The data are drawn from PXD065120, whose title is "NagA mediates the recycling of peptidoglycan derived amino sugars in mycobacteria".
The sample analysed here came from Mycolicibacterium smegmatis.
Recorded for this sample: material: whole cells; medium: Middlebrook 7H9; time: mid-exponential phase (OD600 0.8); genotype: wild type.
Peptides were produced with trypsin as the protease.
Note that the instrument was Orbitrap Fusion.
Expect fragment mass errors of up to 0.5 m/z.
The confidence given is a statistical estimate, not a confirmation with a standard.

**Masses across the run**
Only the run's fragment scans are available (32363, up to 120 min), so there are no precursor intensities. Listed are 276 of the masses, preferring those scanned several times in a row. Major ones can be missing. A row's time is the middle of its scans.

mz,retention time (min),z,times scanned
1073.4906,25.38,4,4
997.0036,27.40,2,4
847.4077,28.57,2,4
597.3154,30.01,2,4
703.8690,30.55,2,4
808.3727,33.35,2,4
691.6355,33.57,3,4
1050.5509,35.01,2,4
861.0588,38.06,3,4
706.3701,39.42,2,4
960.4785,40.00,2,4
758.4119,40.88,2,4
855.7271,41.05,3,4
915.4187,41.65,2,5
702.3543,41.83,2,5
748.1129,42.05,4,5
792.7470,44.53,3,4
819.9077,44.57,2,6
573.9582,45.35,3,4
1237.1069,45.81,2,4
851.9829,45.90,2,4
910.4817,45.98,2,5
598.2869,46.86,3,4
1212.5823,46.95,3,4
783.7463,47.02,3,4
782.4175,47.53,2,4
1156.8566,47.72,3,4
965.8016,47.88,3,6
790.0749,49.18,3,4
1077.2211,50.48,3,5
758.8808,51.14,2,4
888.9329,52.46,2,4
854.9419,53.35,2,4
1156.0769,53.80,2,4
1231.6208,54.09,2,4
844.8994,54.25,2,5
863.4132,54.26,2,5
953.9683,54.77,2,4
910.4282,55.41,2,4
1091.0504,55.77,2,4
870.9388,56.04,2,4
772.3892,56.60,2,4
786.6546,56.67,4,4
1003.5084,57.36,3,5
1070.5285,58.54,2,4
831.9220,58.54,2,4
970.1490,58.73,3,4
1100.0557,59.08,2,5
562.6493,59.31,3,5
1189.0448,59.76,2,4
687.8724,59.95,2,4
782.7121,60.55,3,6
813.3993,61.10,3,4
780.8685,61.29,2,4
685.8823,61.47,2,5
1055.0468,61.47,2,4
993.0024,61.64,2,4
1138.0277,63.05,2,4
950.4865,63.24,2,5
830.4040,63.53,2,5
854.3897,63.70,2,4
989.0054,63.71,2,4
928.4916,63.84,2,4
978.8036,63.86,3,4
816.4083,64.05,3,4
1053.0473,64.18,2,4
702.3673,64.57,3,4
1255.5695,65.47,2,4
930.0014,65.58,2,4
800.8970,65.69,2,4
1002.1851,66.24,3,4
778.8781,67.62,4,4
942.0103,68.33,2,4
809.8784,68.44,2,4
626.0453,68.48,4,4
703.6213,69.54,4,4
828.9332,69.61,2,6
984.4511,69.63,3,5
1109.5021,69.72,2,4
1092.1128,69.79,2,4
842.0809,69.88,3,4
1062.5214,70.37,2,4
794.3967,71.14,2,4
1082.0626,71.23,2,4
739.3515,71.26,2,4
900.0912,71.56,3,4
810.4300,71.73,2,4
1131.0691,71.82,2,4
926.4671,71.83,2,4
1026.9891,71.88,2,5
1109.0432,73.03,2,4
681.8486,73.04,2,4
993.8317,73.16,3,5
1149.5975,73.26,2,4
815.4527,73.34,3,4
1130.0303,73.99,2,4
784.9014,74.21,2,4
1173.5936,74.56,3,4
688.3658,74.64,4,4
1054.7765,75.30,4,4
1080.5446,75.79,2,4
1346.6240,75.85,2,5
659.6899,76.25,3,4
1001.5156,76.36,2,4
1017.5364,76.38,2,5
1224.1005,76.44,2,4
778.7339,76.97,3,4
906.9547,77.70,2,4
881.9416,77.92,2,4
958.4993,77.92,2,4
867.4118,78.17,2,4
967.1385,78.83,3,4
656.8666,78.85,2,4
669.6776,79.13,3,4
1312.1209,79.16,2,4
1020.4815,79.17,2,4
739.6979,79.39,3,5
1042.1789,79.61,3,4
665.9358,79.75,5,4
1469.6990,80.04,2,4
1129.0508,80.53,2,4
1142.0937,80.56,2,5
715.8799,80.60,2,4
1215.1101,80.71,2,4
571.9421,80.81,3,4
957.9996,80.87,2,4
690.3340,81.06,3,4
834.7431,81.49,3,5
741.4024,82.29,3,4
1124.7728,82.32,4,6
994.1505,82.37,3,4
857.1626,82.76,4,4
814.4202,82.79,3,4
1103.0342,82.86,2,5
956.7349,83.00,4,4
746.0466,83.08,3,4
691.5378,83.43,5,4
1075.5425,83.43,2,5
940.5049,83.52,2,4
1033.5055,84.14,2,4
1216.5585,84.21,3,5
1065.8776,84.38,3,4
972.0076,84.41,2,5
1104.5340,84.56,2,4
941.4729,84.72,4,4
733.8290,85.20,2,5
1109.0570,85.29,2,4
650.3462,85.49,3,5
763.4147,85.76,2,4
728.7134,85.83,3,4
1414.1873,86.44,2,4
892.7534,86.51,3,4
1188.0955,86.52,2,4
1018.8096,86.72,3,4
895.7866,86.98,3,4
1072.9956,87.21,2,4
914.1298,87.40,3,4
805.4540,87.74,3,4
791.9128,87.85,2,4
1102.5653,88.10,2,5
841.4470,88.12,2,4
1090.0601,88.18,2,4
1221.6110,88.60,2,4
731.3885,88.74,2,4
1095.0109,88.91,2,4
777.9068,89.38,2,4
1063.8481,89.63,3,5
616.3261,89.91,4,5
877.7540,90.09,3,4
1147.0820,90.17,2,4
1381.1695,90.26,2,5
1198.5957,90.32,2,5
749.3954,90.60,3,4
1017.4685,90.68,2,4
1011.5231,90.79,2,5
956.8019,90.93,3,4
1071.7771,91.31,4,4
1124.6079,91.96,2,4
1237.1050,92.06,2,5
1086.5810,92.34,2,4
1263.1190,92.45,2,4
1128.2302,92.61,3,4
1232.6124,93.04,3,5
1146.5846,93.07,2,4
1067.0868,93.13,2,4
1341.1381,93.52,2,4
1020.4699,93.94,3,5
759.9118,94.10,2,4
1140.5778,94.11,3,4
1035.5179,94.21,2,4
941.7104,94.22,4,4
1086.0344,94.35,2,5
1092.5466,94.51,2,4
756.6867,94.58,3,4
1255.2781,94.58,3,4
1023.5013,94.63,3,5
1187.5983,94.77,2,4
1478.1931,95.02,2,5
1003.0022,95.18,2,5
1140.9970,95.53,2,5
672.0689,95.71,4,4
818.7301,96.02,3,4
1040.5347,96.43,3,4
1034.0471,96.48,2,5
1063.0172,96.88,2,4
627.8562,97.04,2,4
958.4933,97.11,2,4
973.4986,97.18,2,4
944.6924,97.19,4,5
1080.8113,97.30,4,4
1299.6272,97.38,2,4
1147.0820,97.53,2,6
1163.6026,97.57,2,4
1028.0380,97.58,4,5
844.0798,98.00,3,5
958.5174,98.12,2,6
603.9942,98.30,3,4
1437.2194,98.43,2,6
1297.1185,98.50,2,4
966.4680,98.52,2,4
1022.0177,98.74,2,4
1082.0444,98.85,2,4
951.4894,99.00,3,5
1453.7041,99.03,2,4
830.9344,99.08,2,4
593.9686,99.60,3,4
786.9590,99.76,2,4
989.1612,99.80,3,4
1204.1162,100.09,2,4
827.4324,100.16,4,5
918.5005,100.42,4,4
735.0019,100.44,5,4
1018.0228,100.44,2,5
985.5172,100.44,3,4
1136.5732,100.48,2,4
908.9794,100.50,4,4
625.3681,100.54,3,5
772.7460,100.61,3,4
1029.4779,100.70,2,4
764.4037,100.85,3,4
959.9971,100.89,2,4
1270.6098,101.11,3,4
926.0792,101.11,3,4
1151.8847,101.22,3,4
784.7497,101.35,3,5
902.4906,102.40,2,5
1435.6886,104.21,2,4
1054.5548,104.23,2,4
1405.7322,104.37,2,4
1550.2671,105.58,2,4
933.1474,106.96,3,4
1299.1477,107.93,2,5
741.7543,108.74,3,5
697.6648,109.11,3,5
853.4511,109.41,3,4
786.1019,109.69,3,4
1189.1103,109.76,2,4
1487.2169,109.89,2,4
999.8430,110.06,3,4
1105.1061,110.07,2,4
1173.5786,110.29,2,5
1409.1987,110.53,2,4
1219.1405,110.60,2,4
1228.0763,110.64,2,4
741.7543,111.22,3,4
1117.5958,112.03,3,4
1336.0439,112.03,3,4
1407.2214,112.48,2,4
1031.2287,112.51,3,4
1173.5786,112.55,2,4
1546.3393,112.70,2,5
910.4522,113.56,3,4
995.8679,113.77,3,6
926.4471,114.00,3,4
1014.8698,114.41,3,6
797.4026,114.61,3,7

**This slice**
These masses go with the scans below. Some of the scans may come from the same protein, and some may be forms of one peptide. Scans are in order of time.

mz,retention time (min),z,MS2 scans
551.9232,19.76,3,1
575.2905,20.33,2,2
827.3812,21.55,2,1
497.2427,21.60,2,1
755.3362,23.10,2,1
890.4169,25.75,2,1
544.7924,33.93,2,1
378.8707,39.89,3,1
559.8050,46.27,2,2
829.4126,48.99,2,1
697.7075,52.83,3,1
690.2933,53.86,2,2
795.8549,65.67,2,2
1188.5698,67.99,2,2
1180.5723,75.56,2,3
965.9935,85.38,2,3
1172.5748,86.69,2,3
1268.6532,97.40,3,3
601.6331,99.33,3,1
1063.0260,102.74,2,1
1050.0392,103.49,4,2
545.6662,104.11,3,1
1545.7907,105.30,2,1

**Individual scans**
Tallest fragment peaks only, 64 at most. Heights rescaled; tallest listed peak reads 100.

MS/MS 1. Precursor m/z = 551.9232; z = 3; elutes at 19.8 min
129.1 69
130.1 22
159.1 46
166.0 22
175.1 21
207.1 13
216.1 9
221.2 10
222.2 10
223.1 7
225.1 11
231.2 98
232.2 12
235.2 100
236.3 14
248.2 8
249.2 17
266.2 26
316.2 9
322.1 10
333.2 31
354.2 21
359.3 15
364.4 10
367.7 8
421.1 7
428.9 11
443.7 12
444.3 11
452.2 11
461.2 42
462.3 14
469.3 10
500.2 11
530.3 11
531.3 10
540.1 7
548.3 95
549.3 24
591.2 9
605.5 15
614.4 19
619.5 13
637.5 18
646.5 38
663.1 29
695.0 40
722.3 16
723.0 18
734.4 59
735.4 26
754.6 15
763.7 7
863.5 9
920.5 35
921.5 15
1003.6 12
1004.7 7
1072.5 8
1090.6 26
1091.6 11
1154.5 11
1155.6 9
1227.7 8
Leading candidate: KHPHSM(ox)GEWSQASR, 0.99
Peak annotations: {"imm W": 159.1, "y1": 175.1, "y4^2": 231.2, "b2-18": 248.2, "b2-17": 249.2, "b2": 266.2, "y3-17": 316.2, "y3": 333.2, "b4": 500.2, "y5-18": 530.3, "y5": 548.3, "y5 isotope": 549.3, "y11-18^2": 637.5, "y11^2": 646.5, "y12^2": 695.0, "y6": 734.4, "y6 isotope": 735.4, "y13^2": 763.7, "y7": 863.5, "y8 or b8": 920.5, "y10": 1154.5, "y10 isotope": 1155.6}

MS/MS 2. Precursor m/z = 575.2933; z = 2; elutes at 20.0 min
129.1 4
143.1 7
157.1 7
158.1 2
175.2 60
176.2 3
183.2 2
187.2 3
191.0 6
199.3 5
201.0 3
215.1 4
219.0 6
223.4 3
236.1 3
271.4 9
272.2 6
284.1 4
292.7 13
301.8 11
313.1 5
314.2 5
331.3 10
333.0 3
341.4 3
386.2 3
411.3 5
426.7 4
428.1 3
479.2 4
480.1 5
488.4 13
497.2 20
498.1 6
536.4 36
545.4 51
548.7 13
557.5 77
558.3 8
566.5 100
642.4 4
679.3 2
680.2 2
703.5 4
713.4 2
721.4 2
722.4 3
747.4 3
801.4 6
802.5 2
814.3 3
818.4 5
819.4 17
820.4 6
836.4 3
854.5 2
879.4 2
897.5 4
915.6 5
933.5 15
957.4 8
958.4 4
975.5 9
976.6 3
Leading candidate: SMTLDRDRR, 0.85
Peak annotations: {"y1": 175.2, "b2-18": 201.0, "b2": 219.0, "y4-18^2": 292.7, "y4^2": 301.8, "y2-17": 314.2, "y2": 331.3, "b8^2": 488.4, "parent-18^2": 566.5, "b7-18": 801.4, "b7-18 isotope": 802.5, "b7": 819.4, "b7 isotope": 820.4, "b8-18": 957.4, "b8": 975.5, "b8 isotope": 976.6}

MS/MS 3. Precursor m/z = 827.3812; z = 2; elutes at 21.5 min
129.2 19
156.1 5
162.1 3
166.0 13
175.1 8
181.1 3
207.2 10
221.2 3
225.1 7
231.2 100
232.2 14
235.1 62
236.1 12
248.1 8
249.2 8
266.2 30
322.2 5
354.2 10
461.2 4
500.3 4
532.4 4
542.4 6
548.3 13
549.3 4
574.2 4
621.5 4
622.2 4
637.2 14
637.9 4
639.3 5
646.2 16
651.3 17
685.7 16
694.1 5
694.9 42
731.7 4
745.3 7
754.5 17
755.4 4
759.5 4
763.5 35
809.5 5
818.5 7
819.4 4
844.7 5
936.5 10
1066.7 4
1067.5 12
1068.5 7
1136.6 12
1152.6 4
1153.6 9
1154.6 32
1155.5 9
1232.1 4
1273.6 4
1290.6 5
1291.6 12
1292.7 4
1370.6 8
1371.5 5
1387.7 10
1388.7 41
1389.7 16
Same neutral mass as scan 1, in a different charge state, but 2 min later. The peaks in common include that scan's b2, b4, y1, y5, y10, y11^2, y12^2 and y13^2.
Leading candidate: KHPHSM(ox)GEWSQASR, 0.99
Peak annotations: {"y1": 175.1, "b2-18": 248.1, "b2": 266.2, "y4": 461.2, "b4": 500.3, "y5": 548.3, "y5 isotope": 549.3, "y11^2": 646.2, "y12^2": 694.9, "y13-18^2": 754.5, "y13^2": 763.5, "parent-18^2": 818.5, "y9": 1067.5, "y9 isotope": 1068.5, "y10-18": 1136.6, "y10": 1154.6, "y10 isotope": 1155.5, "y11-18": 1273.6, "y11": 1291.6, "y11 isotope": 1292.7, "y12-18": 1370.6, "y12": 1388.7, "y12 isotope": 1389.7}

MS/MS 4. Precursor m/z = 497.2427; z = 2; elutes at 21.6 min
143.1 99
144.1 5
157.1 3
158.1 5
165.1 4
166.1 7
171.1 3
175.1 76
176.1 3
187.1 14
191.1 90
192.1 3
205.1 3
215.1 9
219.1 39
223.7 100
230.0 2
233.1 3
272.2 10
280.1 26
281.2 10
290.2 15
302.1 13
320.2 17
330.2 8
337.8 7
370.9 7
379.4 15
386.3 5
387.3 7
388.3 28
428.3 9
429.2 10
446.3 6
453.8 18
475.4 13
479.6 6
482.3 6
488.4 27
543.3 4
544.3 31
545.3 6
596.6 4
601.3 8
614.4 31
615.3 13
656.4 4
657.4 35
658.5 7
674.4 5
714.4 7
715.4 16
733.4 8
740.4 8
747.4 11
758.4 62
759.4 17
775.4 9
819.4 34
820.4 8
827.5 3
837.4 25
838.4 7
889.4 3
Compared with scan 2, this peptide measures about 156.10 Da lighter. Recurring here: scan 2's b2, b7 and y1.
Leading candidate: SMTLDRDR, 0.99
Peak annotations: {"y1-18": 157.1, "y1-17": 158.1, "y1": 175.1, "a2": 191.1, "b2": 219.1, "y2-18 or y4-18^2": 272.2, "y2": 290.2, "b3-18": 302.1, "b3": 320.2, "y5^2": 337.8, "y6-18^2": 379.4, "y6^2": 388.3, "y3-18": 428.3, "y3-17": 429.2, "y3": 446.3, "y7^2": 453.8, "parent-18^2": 488.4, "y4-18": 543.3, "y4-17": 544.3, "y4-17 isotope": 545.3, "y5-18": 656.4, "y5-17": 657.4, "y5-17 isotope": 658.5, "y5": 674.4, "y6-17": 758.4, "y6-17 isotope": 759.4, "y6": 775.4, "b7": 819.4, "b7 isotope": 820.4, "y7-17": 889.4}

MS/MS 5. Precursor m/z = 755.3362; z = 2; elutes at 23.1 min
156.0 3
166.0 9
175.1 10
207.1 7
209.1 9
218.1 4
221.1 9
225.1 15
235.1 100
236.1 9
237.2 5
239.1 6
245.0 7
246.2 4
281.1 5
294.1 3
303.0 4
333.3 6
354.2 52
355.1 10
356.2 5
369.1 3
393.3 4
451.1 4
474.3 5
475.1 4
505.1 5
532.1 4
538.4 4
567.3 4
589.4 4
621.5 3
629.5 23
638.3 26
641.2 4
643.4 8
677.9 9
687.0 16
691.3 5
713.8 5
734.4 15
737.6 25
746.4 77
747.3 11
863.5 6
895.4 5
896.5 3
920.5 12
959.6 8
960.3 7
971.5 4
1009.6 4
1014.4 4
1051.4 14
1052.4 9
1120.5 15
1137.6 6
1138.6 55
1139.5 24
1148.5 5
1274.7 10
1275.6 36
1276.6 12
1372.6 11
Relative to scan 1, the neutral mass is about 144.09 Da lighter. The peaks in common include scan 1's y1, y3, y6 and y7.
Leading candidate: HPHSMGEWSQASR, 0.99
Peak annotations: {"y1": 175.1, "a2": 207.1, "b2-17": 218.1, "b2": 235.1, "y3": 333.3, "b3-18": 354.2, "b3-18 isotope": 355.1, "y11-18^2": 629.5, "y11^2": 638.3, "y12-18^2": 677.9, "y12^2": 687.0, "y6": 734.4, "parent-18^2": 746.4, "y7": 863.5, "y8": 920.5, "y9": 1051.4, "y9 isotope": 1052.4, "y10-18": 1120.5, "y10": 1138.6, "y10 isotope": 1139.5, "y11": 1275.6, "y11 isotope": 1276.6, "y12": 1372.6}

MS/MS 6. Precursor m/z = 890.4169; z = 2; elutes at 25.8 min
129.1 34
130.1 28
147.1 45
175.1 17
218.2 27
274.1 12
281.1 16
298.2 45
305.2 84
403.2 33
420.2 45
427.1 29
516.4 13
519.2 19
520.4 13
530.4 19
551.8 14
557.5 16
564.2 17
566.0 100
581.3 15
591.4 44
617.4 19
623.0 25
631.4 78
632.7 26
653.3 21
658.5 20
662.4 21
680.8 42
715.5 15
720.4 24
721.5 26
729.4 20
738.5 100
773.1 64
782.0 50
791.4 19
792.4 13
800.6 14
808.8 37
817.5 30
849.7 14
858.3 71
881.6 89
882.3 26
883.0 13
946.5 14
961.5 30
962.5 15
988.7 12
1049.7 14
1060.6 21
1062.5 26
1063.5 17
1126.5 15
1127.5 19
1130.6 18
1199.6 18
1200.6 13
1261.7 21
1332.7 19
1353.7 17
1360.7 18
Leading candidate: C(cam)HEHRPELAMVDSAK, 0.99
Peak annotations: {"y1-18": 129.1, "y1": 147.1, "y2": 218.2, "b2-17": 281.1, "b2": 298.2, "y3": 305.2, "y4": 420.2, "b3": 427.1, "y5": 519.2, "b4": 564.2, "b9^2": 566.0, "b10^2": 631.4, "b11^2": 680.8, "b5": 720.4, "y7": 721.5, "b12^2": 738.5, "b13^2": 782.0, "b6": 817.5, "parent-18^2": 881.6, "b7": 946.5, "y10": 1060.6, "b9": 1130.6, "y11-17": 1199.6, "y11-17 isotope": 1200.6, "b10": 1261.7, "a11": 1332.7, "y12": 1353.7, "b11": 1360.7}

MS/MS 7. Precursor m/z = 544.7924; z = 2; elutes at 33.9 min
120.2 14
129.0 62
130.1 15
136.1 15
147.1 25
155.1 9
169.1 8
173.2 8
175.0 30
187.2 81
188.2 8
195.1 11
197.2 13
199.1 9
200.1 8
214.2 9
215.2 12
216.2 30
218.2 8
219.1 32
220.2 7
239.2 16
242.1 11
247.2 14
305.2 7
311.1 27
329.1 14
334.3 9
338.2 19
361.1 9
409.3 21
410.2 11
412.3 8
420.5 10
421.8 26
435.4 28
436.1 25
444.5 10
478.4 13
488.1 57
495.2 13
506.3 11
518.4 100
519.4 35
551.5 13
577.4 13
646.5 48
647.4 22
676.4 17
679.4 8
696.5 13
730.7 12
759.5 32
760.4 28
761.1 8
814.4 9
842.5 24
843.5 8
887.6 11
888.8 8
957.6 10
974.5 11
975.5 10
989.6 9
Leading candidate: VFYKDAFAK, 0.99
Peak annotations: {"imm F": 120.2, "y1-18": 129.0, "imm Y": 136.1, "y1": 147.1, "y2": 218.2, "a2": 219.1, "b2": 247.2, "y7^2": 421.8, "y4": 436.1, "y8^2": 495.2, "y6": 679.4, "y7": 842.5, "y7 isotope": 843.5, "y8": 989.6}

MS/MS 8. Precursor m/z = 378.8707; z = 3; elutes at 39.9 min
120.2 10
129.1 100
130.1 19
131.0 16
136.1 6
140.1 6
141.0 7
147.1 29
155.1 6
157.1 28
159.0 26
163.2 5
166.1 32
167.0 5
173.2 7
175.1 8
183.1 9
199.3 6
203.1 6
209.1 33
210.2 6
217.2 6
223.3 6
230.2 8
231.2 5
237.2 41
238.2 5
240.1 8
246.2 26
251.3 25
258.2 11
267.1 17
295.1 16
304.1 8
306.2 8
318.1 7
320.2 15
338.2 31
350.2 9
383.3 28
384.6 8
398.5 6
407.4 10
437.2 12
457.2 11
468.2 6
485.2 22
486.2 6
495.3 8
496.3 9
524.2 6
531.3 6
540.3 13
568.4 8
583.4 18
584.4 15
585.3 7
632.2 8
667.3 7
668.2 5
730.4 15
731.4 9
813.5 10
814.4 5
Leading candidate: TGVM(ox)FSLHVK, 0.99
Peak annotations: {"imm F": 120.2, "y1-18": 129.1, "b2-18": 141.0, "y1": 147.1, "b2": 159.0, "a3": 230.2, "y2": 246.2, "b3": 258.2, "b6^2": 320.2, "y3": 383.3, "y4": 496.3, "y5": 583.4, "y6": 730.4}

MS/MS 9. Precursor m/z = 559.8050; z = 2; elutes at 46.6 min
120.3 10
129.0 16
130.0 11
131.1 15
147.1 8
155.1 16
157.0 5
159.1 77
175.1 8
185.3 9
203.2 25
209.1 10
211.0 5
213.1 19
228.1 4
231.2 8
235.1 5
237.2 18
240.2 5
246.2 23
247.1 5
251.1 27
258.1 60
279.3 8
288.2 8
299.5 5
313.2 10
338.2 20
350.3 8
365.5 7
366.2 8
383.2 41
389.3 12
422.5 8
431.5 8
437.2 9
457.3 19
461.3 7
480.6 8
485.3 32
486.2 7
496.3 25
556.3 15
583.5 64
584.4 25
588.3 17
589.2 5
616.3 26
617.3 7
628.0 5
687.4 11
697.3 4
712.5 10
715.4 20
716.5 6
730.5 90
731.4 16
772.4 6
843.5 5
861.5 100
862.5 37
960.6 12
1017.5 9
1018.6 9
Against scan 8, the neutral mass is about 15.99 Da lighter. Recurring here: that scan's b2, b3, y1, y2, y3, y4, y5 and y6.
Leading candidate: TGVMFSLHVK, 0.99
Peak annotations: {"y1-18": 129.0, "a2": 131.1, "y1": 147.1, "b2": 159.1, "y2-18": 228.1, "b3-18": 240.2, "y2": 246.2, "b3": 258.1, "y3": 383.2, "b4": 389.3, "b8^2": 437.2, "y4": 496.3, "y5": 583.5, "y5 isotope": 584.4, "y6-18": 712.5, "y6": 730.5, "y6 isotope": 731.4, "y7-18": 843.5, "y7": 861.5, "y7 isotope": 862.5, "y8": 960.6, "y9": 1017.5}

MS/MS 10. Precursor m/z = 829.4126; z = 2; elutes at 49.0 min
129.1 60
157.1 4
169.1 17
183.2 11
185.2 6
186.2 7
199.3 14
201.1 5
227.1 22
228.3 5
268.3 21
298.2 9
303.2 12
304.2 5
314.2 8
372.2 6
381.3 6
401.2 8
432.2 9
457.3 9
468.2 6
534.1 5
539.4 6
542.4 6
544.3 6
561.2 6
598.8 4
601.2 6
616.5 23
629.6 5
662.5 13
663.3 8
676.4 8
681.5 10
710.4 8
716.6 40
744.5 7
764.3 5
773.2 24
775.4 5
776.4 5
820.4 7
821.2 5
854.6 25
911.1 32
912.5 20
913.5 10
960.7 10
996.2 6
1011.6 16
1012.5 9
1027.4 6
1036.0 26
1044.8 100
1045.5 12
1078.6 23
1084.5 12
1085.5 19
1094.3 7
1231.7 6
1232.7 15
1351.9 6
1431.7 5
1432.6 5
Leading candidate: ILAEFGDHLTEEQR, 0.99
Peak annotations: {"y1-18": 157.1, "a2": 199.3, "b2": 227.1, "b3": 298.2, "y2": 303.2, "y3": 432.2, "y4-17": 544.3, "y4": 561.2, "y10^2": 616.5, "y5": 662.5, "y12^2": 716.6, "y13^2": 773.2, "y6": 775.4, "parent-18^2": 820.4, "y7": 912.5, "y7 isotope": 913.5, "y8": 1027.4, "y9": 1084.5, "y12": 1431.7, "y12 isotope": 1432.6}

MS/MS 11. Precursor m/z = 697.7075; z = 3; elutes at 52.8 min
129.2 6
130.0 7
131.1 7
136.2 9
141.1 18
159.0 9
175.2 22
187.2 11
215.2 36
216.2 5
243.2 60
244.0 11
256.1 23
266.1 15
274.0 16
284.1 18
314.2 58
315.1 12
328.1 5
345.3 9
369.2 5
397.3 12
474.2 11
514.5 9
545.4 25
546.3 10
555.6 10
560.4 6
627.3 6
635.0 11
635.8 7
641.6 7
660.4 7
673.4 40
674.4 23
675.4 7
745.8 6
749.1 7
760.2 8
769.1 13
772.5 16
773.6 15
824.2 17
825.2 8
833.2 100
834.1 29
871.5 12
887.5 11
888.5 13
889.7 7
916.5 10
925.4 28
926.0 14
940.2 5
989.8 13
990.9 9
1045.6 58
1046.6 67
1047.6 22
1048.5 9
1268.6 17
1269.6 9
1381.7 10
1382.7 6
Leading candidate: IEALPASQREEIIEDLHK, 0.90
Peak annotations: {"y1-18": 129.2, "y1-17": 130.0, "a2": 215.2, "b2": 243.2, "y2-18": 266.1, "y2": 284.1, "b3": 314.2, "y3": 397.3, "y10^2": 641.6, "y12^2": 749.1, "y14^2": 833.2, "y16^2": 925.4, "y17^2": 989.8}

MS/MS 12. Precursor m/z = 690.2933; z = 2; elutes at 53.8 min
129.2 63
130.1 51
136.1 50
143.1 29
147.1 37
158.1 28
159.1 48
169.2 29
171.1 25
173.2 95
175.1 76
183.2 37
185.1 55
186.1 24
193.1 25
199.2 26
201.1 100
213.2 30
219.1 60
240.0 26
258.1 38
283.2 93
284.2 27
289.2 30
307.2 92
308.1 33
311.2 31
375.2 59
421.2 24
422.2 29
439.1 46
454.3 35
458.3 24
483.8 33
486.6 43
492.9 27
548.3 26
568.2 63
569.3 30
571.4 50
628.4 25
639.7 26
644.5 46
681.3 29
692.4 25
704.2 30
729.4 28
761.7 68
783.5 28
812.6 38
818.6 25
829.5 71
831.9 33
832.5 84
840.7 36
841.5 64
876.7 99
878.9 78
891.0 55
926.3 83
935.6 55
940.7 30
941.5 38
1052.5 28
Leading candidate: M(ox)YQEMINFC(cam)K, 0.99
Peak annotations: {"y1-18": 129.2, "imm Y": 136.1, "y1": 147.1, "a2": 283.2, "y2-18": 289.2, "y2": 307.2, "b2": 311.2, "b3-18": 421.2, "b3-17": 422.2, "b3": 439.1, "y3": 454.3, "y4 or b4": 568.2, "y6": 812.6, "b7": 926.3, "y7": 941.5, "y8-17": 1052.5}

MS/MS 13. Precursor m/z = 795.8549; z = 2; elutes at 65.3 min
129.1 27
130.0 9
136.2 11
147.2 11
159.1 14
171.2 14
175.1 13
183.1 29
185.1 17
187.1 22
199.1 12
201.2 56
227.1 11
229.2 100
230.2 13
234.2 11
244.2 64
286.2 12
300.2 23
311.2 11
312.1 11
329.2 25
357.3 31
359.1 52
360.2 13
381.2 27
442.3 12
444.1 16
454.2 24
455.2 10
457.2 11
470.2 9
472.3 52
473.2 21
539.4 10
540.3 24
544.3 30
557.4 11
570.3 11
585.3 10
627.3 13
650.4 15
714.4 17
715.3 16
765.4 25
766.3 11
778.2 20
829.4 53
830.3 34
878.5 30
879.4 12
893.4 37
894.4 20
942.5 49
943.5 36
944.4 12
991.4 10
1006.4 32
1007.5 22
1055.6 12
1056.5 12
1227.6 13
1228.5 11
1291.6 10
Leading candidate: LDAGDIIDSM(ox)YM(ox)SK, 0.99
Peak annotations: {"y1-18": 129.1, "imm Y": 136.2, "y1": 147.2, "a2": 201.2, "b2": 229.2, "y2": 234.2, "b3": 300.2, "a4": 329.2, "b4": 357.3, "y3": 381.2, "b5-18": 454.2, "b5": 472.3, "b5 isotope": 473.2, "y4": 544.3, "a6": 557.4, "b6": 585.3, "y6": 778.2, "y7": 893.4, "y7 isotope": 894.4, "y8": 1006.4, "y8 isotope": 1007.5, "y11": 1291.6}

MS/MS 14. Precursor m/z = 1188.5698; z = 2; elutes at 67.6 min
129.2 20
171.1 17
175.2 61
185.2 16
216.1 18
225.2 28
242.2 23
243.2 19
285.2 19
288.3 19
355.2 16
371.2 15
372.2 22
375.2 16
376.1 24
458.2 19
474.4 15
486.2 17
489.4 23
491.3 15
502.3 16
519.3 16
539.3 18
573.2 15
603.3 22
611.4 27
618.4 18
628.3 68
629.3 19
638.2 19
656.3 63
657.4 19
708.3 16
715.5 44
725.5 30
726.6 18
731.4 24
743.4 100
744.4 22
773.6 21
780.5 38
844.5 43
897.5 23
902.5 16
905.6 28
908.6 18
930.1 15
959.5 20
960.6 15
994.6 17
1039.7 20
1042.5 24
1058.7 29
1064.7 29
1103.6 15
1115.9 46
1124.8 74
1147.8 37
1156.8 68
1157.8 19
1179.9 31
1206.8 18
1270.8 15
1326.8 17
Leading candidate: GISNFHSPSDVIVDASM(ox)PAM(ox)IR, 0.99
Peak annotations: {"b2": 171.1, "y1": 175.2, "y2": 288.3, "b4-17": 355.2, "b4": 372.2, "y4-17": 489.4, "a5": 491.3, "b5-17": 502.3, "b5": 519.3, "y5": 603.3, "y11^2": 618.4, "b6-18": 638.2, "b6": 656.3, "b6 isotope": 657.4, "a7": 715.5, "y13^2 or b7-18": 725.5, "b7": 743.4, "b7 isotope": 744.4, "y8": 908.6, "b10": 1042.5, "y20^2": 1103.6, "parent-18^2": 1179.9}

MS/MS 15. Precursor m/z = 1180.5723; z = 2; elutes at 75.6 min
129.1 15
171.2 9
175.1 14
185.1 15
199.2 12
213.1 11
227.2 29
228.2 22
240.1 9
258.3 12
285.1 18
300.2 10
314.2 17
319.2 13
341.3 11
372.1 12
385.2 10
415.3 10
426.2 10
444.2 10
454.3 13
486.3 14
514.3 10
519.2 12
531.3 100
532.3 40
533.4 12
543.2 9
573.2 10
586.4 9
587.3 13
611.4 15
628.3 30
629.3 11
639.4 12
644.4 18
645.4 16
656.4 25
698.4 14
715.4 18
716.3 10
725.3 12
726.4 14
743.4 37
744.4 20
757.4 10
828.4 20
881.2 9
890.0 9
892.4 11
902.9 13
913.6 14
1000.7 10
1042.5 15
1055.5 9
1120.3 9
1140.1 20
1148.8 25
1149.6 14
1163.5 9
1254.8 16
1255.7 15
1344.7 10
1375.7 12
Against scan 14, this peptide measures about 15.99 Da lighter. Recurring here: that scan's b2, b4, b5, b6, b7, b10 and y1. Moved by the same mass: that scan's y5 to 587.3, y8 to 892.4.
Leading candidate: GISNFHSPSDVIVDASM(ox)PAMIR, 0.85; or GISNFHSPSDVIVDASMPAM(ox)IR, 0.15
The site of the modification is ambiguous.
Peak annotations (top candidate): {"b2": 171.2, "y1": 175.1, "b3-18": 240.1, "b3": 258.3, "b4": 372.1, "b5": 519.2, "y5": 587.3, "a6": 628.3, "b6-17": 639.4, "b6": 656.4, "a7": 715.4, "b7-18": 725.3, "b7-17": 726.4, "b7": 743.4, "b7 isotope": 744.4, "y8": 892.4, "b10": 1042.5, "b12": 1254.8, "b12 isotope": 1255.7}

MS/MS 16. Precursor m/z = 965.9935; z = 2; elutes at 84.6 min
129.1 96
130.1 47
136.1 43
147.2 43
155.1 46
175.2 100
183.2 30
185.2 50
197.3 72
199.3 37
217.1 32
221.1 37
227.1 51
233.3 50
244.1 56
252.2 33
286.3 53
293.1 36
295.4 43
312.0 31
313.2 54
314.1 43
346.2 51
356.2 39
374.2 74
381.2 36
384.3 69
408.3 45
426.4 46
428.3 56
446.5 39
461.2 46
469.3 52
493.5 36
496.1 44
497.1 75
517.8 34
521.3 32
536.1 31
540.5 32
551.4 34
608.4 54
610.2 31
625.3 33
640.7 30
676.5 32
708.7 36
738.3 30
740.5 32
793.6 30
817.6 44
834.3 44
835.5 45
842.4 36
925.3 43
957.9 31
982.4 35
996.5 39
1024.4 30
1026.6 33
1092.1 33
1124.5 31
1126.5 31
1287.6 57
Leading candidate: KALIAFYEEQIEDAYK, 0.99
Peak annotations: {"y1-18": 129.1, "imm Y": 136.1, "y1": 147.2, "b3": 313.2, "y3": 381.2, "b4-18": 408.3, "b4": 426.4, "y4": 496.1, "b5": 497.1, "y5": 625.3, "y6": 738.3, "y9": 1124.5, "y10": 1287.6}

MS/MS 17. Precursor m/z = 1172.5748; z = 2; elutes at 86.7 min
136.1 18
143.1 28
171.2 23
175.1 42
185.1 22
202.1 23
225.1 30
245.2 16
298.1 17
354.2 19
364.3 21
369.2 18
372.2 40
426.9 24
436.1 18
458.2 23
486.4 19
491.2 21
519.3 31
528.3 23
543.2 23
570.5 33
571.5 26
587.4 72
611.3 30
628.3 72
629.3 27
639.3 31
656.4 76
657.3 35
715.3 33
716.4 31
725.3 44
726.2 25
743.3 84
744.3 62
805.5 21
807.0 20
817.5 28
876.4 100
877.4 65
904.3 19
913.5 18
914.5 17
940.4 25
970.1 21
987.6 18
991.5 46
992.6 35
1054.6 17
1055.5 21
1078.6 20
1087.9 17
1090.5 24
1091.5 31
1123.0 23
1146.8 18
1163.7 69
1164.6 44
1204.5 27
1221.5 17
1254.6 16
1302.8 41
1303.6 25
Relative to scan 15, the neutral mass is about 15.99 Da lighter. The peaks in common include that scan's b2, b4, b5, b6, b7, b12, y1 and y5. Moved by the same mass: scan 15's y8 to 876.4.
Leading candidate: GISNFHSPSDVIVDASMPAMIR, 0.99
Peak annotations: {"a2": 143.1, "b2": 171.2, "y1": 175.1, "b4-18": 354.2, "b4": 372.2, "a5": 491.2, "b5": 519.3, "y5": 587.4, "b6-17": 639.3, "b6": 656.4, "b6 isotope": 657.3, "b7-18": 725.3, "b7-18 isotope": 726.2, "b7": 743.3, "y7": 805.5, "y8": 876.4, "y8 isotope": 877.4, "y17^2": 913.5, "y9": 991.5, "y9 isotope": 992.6, "y20-18^2": 1078.6, "y10": 1090.5, "parent-18^2": 1163.7, "b12": 1254.6, "y12": 1302.8, "y12 isotope": 1303.6}

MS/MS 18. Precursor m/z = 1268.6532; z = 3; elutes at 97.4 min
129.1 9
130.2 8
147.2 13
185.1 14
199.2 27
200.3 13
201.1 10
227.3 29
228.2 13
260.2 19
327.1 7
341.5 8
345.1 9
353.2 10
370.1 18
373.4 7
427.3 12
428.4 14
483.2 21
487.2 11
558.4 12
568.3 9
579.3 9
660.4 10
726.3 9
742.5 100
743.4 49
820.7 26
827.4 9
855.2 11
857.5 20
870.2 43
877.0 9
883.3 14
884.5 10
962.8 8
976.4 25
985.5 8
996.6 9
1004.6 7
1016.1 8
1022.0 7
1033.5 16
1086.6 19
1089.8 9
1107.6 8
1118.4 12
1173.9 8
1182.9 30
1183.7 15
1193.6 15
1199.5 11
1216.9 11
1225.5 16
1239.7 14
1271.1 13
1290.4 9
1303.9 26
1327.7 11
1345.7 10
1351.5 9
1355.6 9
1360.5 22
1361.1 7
Leading candidate: ILAEFGDHLTEEQRVPDNLGELGALTQDPSANIIK, 0.99
Peak annotations: {"y1-18": 129.1, "y1": 147.2, "a2": 199.2, "b2": 227.3, "y2": 260.2, "y3": 373.4, "b4": 427.3, "y4": 487.2, "y5": 558.4, "y7": 742.5, "y7 isotope": 743.4, "b14^2 or b22-18^3": 820.7, "y8": 857.5, "b15^2": 870.2, "b8": 883.3, "y9": 985.5, "b9": 996.6, "y20^2 or b18^2": 1033.5, "y10": 1086.6, "b19^2": 1089.8, "b20^2": 1118.4, "b21^2": 1182.9, "y33^3": 1193.6, "y11": 1199.5, "y13": 1327.7, "b12": 1355.6}

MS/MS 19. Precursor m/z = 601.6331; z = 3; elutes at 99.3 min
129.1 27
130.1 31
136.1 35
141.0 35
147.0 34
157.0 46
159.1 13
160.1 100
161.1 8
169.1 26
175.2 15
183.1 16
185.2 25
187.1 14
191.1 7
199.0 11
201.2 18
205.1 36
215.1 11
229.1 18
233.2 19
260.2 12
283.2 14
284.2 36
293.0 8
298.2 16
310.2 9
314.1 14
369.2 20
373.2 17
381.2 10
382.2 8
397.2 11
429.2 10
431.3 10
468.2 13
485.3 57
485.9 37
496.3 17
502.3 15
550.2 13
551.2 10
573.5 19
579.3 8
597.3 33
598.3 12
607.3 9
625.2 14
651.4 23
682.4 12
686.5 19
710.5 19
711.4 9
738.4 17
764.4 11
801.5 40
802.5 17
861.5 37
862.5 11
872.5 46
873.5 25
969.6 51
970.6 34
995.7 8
Against scan 16, the neutral mass is about 128.09 Da lighter. Shared peaks include that scan's y1, y3, y4, y5 and y6. Shifted by that mass: that scan's b4 to 298.2 (b3 here), b5 to 369.2 (b4 here).
Leading candidate: ALIAFYEEQIEDAYK, 0.99
Peak annotations: {"y1-18": 129.1, "imm Y": 136.1, "y1": 147.0, "a2": 157.0, "b2 or b4^2": 185.2, "y3^2": 191.1, "b3": 298.2, "y2": 310.2, "b4": 369.2, "y3": 381.2, "y4": 496.3, "y5-18": 607.3, "y5": 625.2, "a6": 651.4, "y6": 738.4, "y8": 995.7}

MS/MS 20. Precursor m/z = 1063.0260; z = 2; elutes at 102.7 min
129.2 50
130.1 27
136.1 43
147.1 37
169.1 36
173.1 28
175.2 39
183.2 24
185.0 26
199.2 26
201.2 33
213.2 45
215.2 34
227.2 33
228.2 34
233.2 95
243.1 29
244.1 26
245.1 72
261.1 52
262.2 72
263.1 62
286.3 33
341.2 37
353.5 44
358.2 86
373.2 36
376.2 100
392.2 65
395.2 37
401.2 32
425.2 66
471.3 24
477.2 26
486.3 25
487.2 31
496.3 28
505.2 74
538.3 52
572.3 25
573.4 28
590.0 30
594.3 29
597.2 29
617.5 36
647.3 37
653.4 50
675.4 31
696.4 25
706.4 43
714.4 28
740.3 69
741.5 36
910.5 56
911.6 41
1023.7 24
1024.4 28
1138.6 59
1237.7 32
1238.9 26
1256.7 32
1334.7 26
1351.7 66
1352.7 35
Leading candidate: LFDELGVNVNNGLSDLYDK, 0.99
Peak annotations: {"imm Y": 136.1, "y1": 147.1, "a2": 233.2, "b2-18": 243.1, "b2": 261.1, "y2": 262.2, "b3-18": 358.2, "b3": 376.2, "y3": 425.2, "a4": 477.2, "b4-18": 487.2, "b4": 505.2, "y4": 538.3, "a6": 647.3, "y5": 653.4, "b6": 675.4, "y6": 740.3, "y6 isotope": 741.5, "y8": 910.5, "y8 isotope": 911.6, "y9": 1024.4, "y10": 1138.6, "y11": 1237.7, "y11 isotope": 1238.9, "y12": 1351.7, "y12 isotope": 1352.7}

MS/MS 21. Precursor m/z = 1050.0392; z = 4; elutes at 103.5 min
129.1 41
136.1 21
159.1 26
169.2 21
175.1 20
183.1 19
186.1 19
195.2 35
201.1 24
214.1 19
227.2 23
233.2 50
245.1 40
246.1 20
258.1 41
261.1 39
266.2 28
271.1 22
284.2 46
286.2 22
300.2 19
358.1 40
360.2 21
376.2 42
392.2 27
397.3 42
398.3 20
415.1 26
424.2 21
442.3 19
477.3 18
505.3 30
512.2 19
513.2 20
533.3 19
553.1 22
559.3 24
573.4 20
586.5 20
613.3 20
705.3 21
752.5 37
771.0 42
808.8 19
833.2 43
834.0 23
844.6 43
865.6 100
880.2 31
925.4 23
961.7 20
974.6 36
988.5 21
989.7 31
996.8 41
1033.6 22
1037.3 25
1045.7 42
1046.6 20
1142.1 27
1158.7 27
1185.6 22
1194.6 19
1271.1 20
Relative to scan 20, this peptide measures about 2072.09 Da heavier. The peaks in common include that scan's b2, b3 and b4.
Leading candidate: LFDELGVNVNNGLSDLYDKIEALPASQREEIIEDLHK, 0.90
Peak annotations: {"y1-18": 129.1, "imm Y": 136.1, "a2": 233.2, "b2": 261.1, "y2-18": 266.2, "y2": 284.2, "b3": 376.2, "y3": 397.3, "a4": 477.3, "b4": 505.3, "y4": 512.2, "y14^2 or y21^3": 833.2, "y17^2 or b18^2": 989.7, "parent-18^4": 1045.7, "y30^3": 1142.1, "y20-18^2": 1158.7}

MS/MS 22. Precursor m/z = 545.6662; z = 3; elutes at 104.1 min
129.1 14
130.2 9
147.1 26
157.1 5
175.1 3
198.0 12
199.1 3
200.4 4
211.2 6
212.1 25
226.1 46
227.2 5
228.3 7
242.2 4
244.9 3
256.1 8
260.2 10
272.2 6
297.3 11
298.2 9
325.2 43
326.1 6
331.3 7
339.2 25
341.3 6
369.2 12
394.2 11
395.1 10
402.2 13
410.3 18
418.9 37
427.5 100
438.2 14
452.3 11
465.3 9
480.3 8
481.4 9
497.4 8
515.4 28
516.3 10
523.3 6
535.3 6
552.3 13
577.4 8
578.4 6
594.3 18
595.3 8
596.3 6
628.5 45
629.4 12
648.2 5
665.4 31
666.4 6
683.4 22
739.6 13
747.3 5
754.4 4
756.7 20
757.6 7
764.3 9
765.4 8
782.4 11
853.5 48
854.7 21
Leading candidate: LPNISASVPQLLAAIK, 0.99
Peak annotations: {"y1-18": 129.1, "y1": 147.1, "b2": 211.2, "y2-18": 242.2, "y2": 260.2, "a3": 297.3, "b3": 325.2, "y3": 331.3, "y4": 402.2, "a4": 410.3, "y8^2": 427.5, "b4": 438.2, "y5": 515.4, "y5 isotope": 516.3, "y6": 628.5, "y6 isotope": 629.4, "b7-18": 665.4, "b7": 683.4, "b8": 782.4, "y8": 853.5, "y8 isotope": 854.7}

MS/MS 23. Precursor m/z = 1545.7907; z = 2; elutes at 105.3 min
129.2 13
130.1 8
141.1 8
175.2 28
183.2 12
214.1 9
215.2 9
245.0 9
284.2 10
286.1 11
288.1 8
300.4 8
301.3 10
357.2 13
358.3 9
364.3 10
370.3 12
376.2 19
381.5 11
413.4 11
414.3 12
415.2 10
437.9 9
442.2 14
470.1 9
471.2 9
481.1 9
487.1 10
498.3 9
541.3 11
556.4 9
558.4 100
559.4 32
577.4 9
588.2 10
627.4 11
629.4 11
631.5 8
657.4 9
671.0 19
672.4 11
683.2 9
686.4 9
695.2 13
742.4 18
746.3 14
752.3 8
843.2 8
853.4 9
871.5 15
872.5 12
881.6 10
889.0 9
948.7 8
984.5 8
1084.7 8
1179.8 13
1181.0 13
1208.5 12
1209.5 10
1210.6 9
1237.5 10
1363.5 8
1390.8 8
Leading candidate: LFDELGVNVNNGLSDLYDKIEALPASQR, 0.90
Peak annotations: {"y1": 175.2, "b3": 376.2, "y5-17": 541.3, "y5": 558.4, "y5 isotope": 559.4, "b6-18": 657.4, "y7": 742.4, "y15^2 or y8-18": 853.4, "y8 or b8-17": 871.5, "y9": 984.5, "b10-17": 1084.7, "y12": 1390.8}

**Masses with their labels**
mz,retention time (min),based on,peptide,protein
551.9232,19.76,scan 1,KHPHSM(ox)GEWSQASR,Isocitrate dehydrogenase [NADP] (A0QSZ3)
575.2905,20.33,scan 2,SMTLDRDRR,Isocitrate dehydrogenase [NADP] (A0QSZ3)
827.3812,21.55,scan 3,KHPHSM(ox)GEWSQASR,Isocitrate dehydrogenase [NADP] (A0QSZ3)
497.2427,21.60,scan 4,SMTLDRDR,Isocitrate dehydrogenase [NADP] (A0QSZ3)
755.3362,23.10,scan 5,HPHSMGEWSQASR,Isocitrate dehydrogenase [NADP] (A0QSZ3)
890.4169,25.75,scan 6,C(cam)HEHRPELAMVDSAK,Isocitrate dehydrogenase [NADP] (A0QSZ3)
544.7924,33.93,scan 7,VFYKDAFAK,Isocitrate dehydrogenase [NADP] (A0QSZ3)
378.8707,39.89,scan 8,TGVM(ox)FSLHVK,Isocitrate dehydrogenase [NADP] (A0QSZ3)
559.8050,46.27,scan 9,TGVMFSLHVK,Isocitrate dehydrogenase [NADP] (A0QSZ3)
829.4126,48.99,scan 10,ILAEFGDHLTEEQR,Isocitrate dehydrogenase [NADP] (A0QSZ3)
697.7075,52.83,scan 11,IEALPASQREEIIEDLHK,Isocitrate dehydrogenase [NADP] (A0QSZ3)
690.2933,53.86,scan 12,M(ox)YQEMINFC(cam)K,Isocitrate dehydrogenase [NADP] (A0QSZ3)
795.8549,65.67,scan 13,LDAGDIIDSM(ox)YM(ox)SK,Isocitrate dehydrogenase [NADP] (A0QSZ3)
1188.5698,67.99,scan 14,GISNFHSPSDVIVDASM(ox)PAM(ox)IR,Isocitrate dehydrogenase [NADP] (A0QSZ3)
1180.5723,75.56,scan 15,GISNFHSPSDVIVDASM(ox)PAMIR (site uncertain),Isocitrate dehydrogenase [NADP] (A0QSZ3)
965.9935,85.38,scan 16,KALIAFYEEQIEDAYK,Isocitrate dehydrogenase [NADP] (A0QSZ3)
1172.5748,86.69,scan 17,GISNFHSPSDVIVDASMPAMIR,Isocitrate dehydrogenase [NADP] (A0QSZ3)
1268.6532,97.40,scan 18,ILAEFGDHLTEEQRVPDNLGELGALTQDPSANIIK,Isocitrate dehydrogenase [NADP] (A0QSZ3)
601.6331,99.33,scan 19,ALIAFYEEQIEDAYK,Isocitrate dehydrogenase [NADP] (A0QSZ3)
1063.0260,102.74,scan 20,LFDELGVNVNNGLSDLYDK,Isocitrate dehydrogenase [NADP] (A0QSZ3)
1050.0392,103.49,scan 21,LFDELGVNVNNGLSDLYDKIEALPASQREEIIEDLHK,Isocitrate dehydrogenase [NADP] (A0QSZ3)
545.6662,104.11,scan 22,LPNISASVPQLLAAIK,Isocitrate dehydrogenase [NADP] (A0QSZ3)
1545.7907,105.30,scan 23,LFDELGVNVNNGLSDLYDKIEALPASQR,Isocitrate dehydrogenase [NADP] (A0QSZ3)

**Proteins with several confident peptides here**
- Scans 1, 2, 3, 4, 5, 6, 7, 8, 9, 10, 11, 12, 13, 14, 15, 16, 17, 18, 19, 20, 21, 22 and 23: 19 peptides of Isocitrate dehydrogenase [NADP] (MSMEG_1654, A0QSZ3). These scans cover residues 50-100, 159-172, 189-197, 218-257, 275-283, 287-360 and 387-396 of its 743 residues.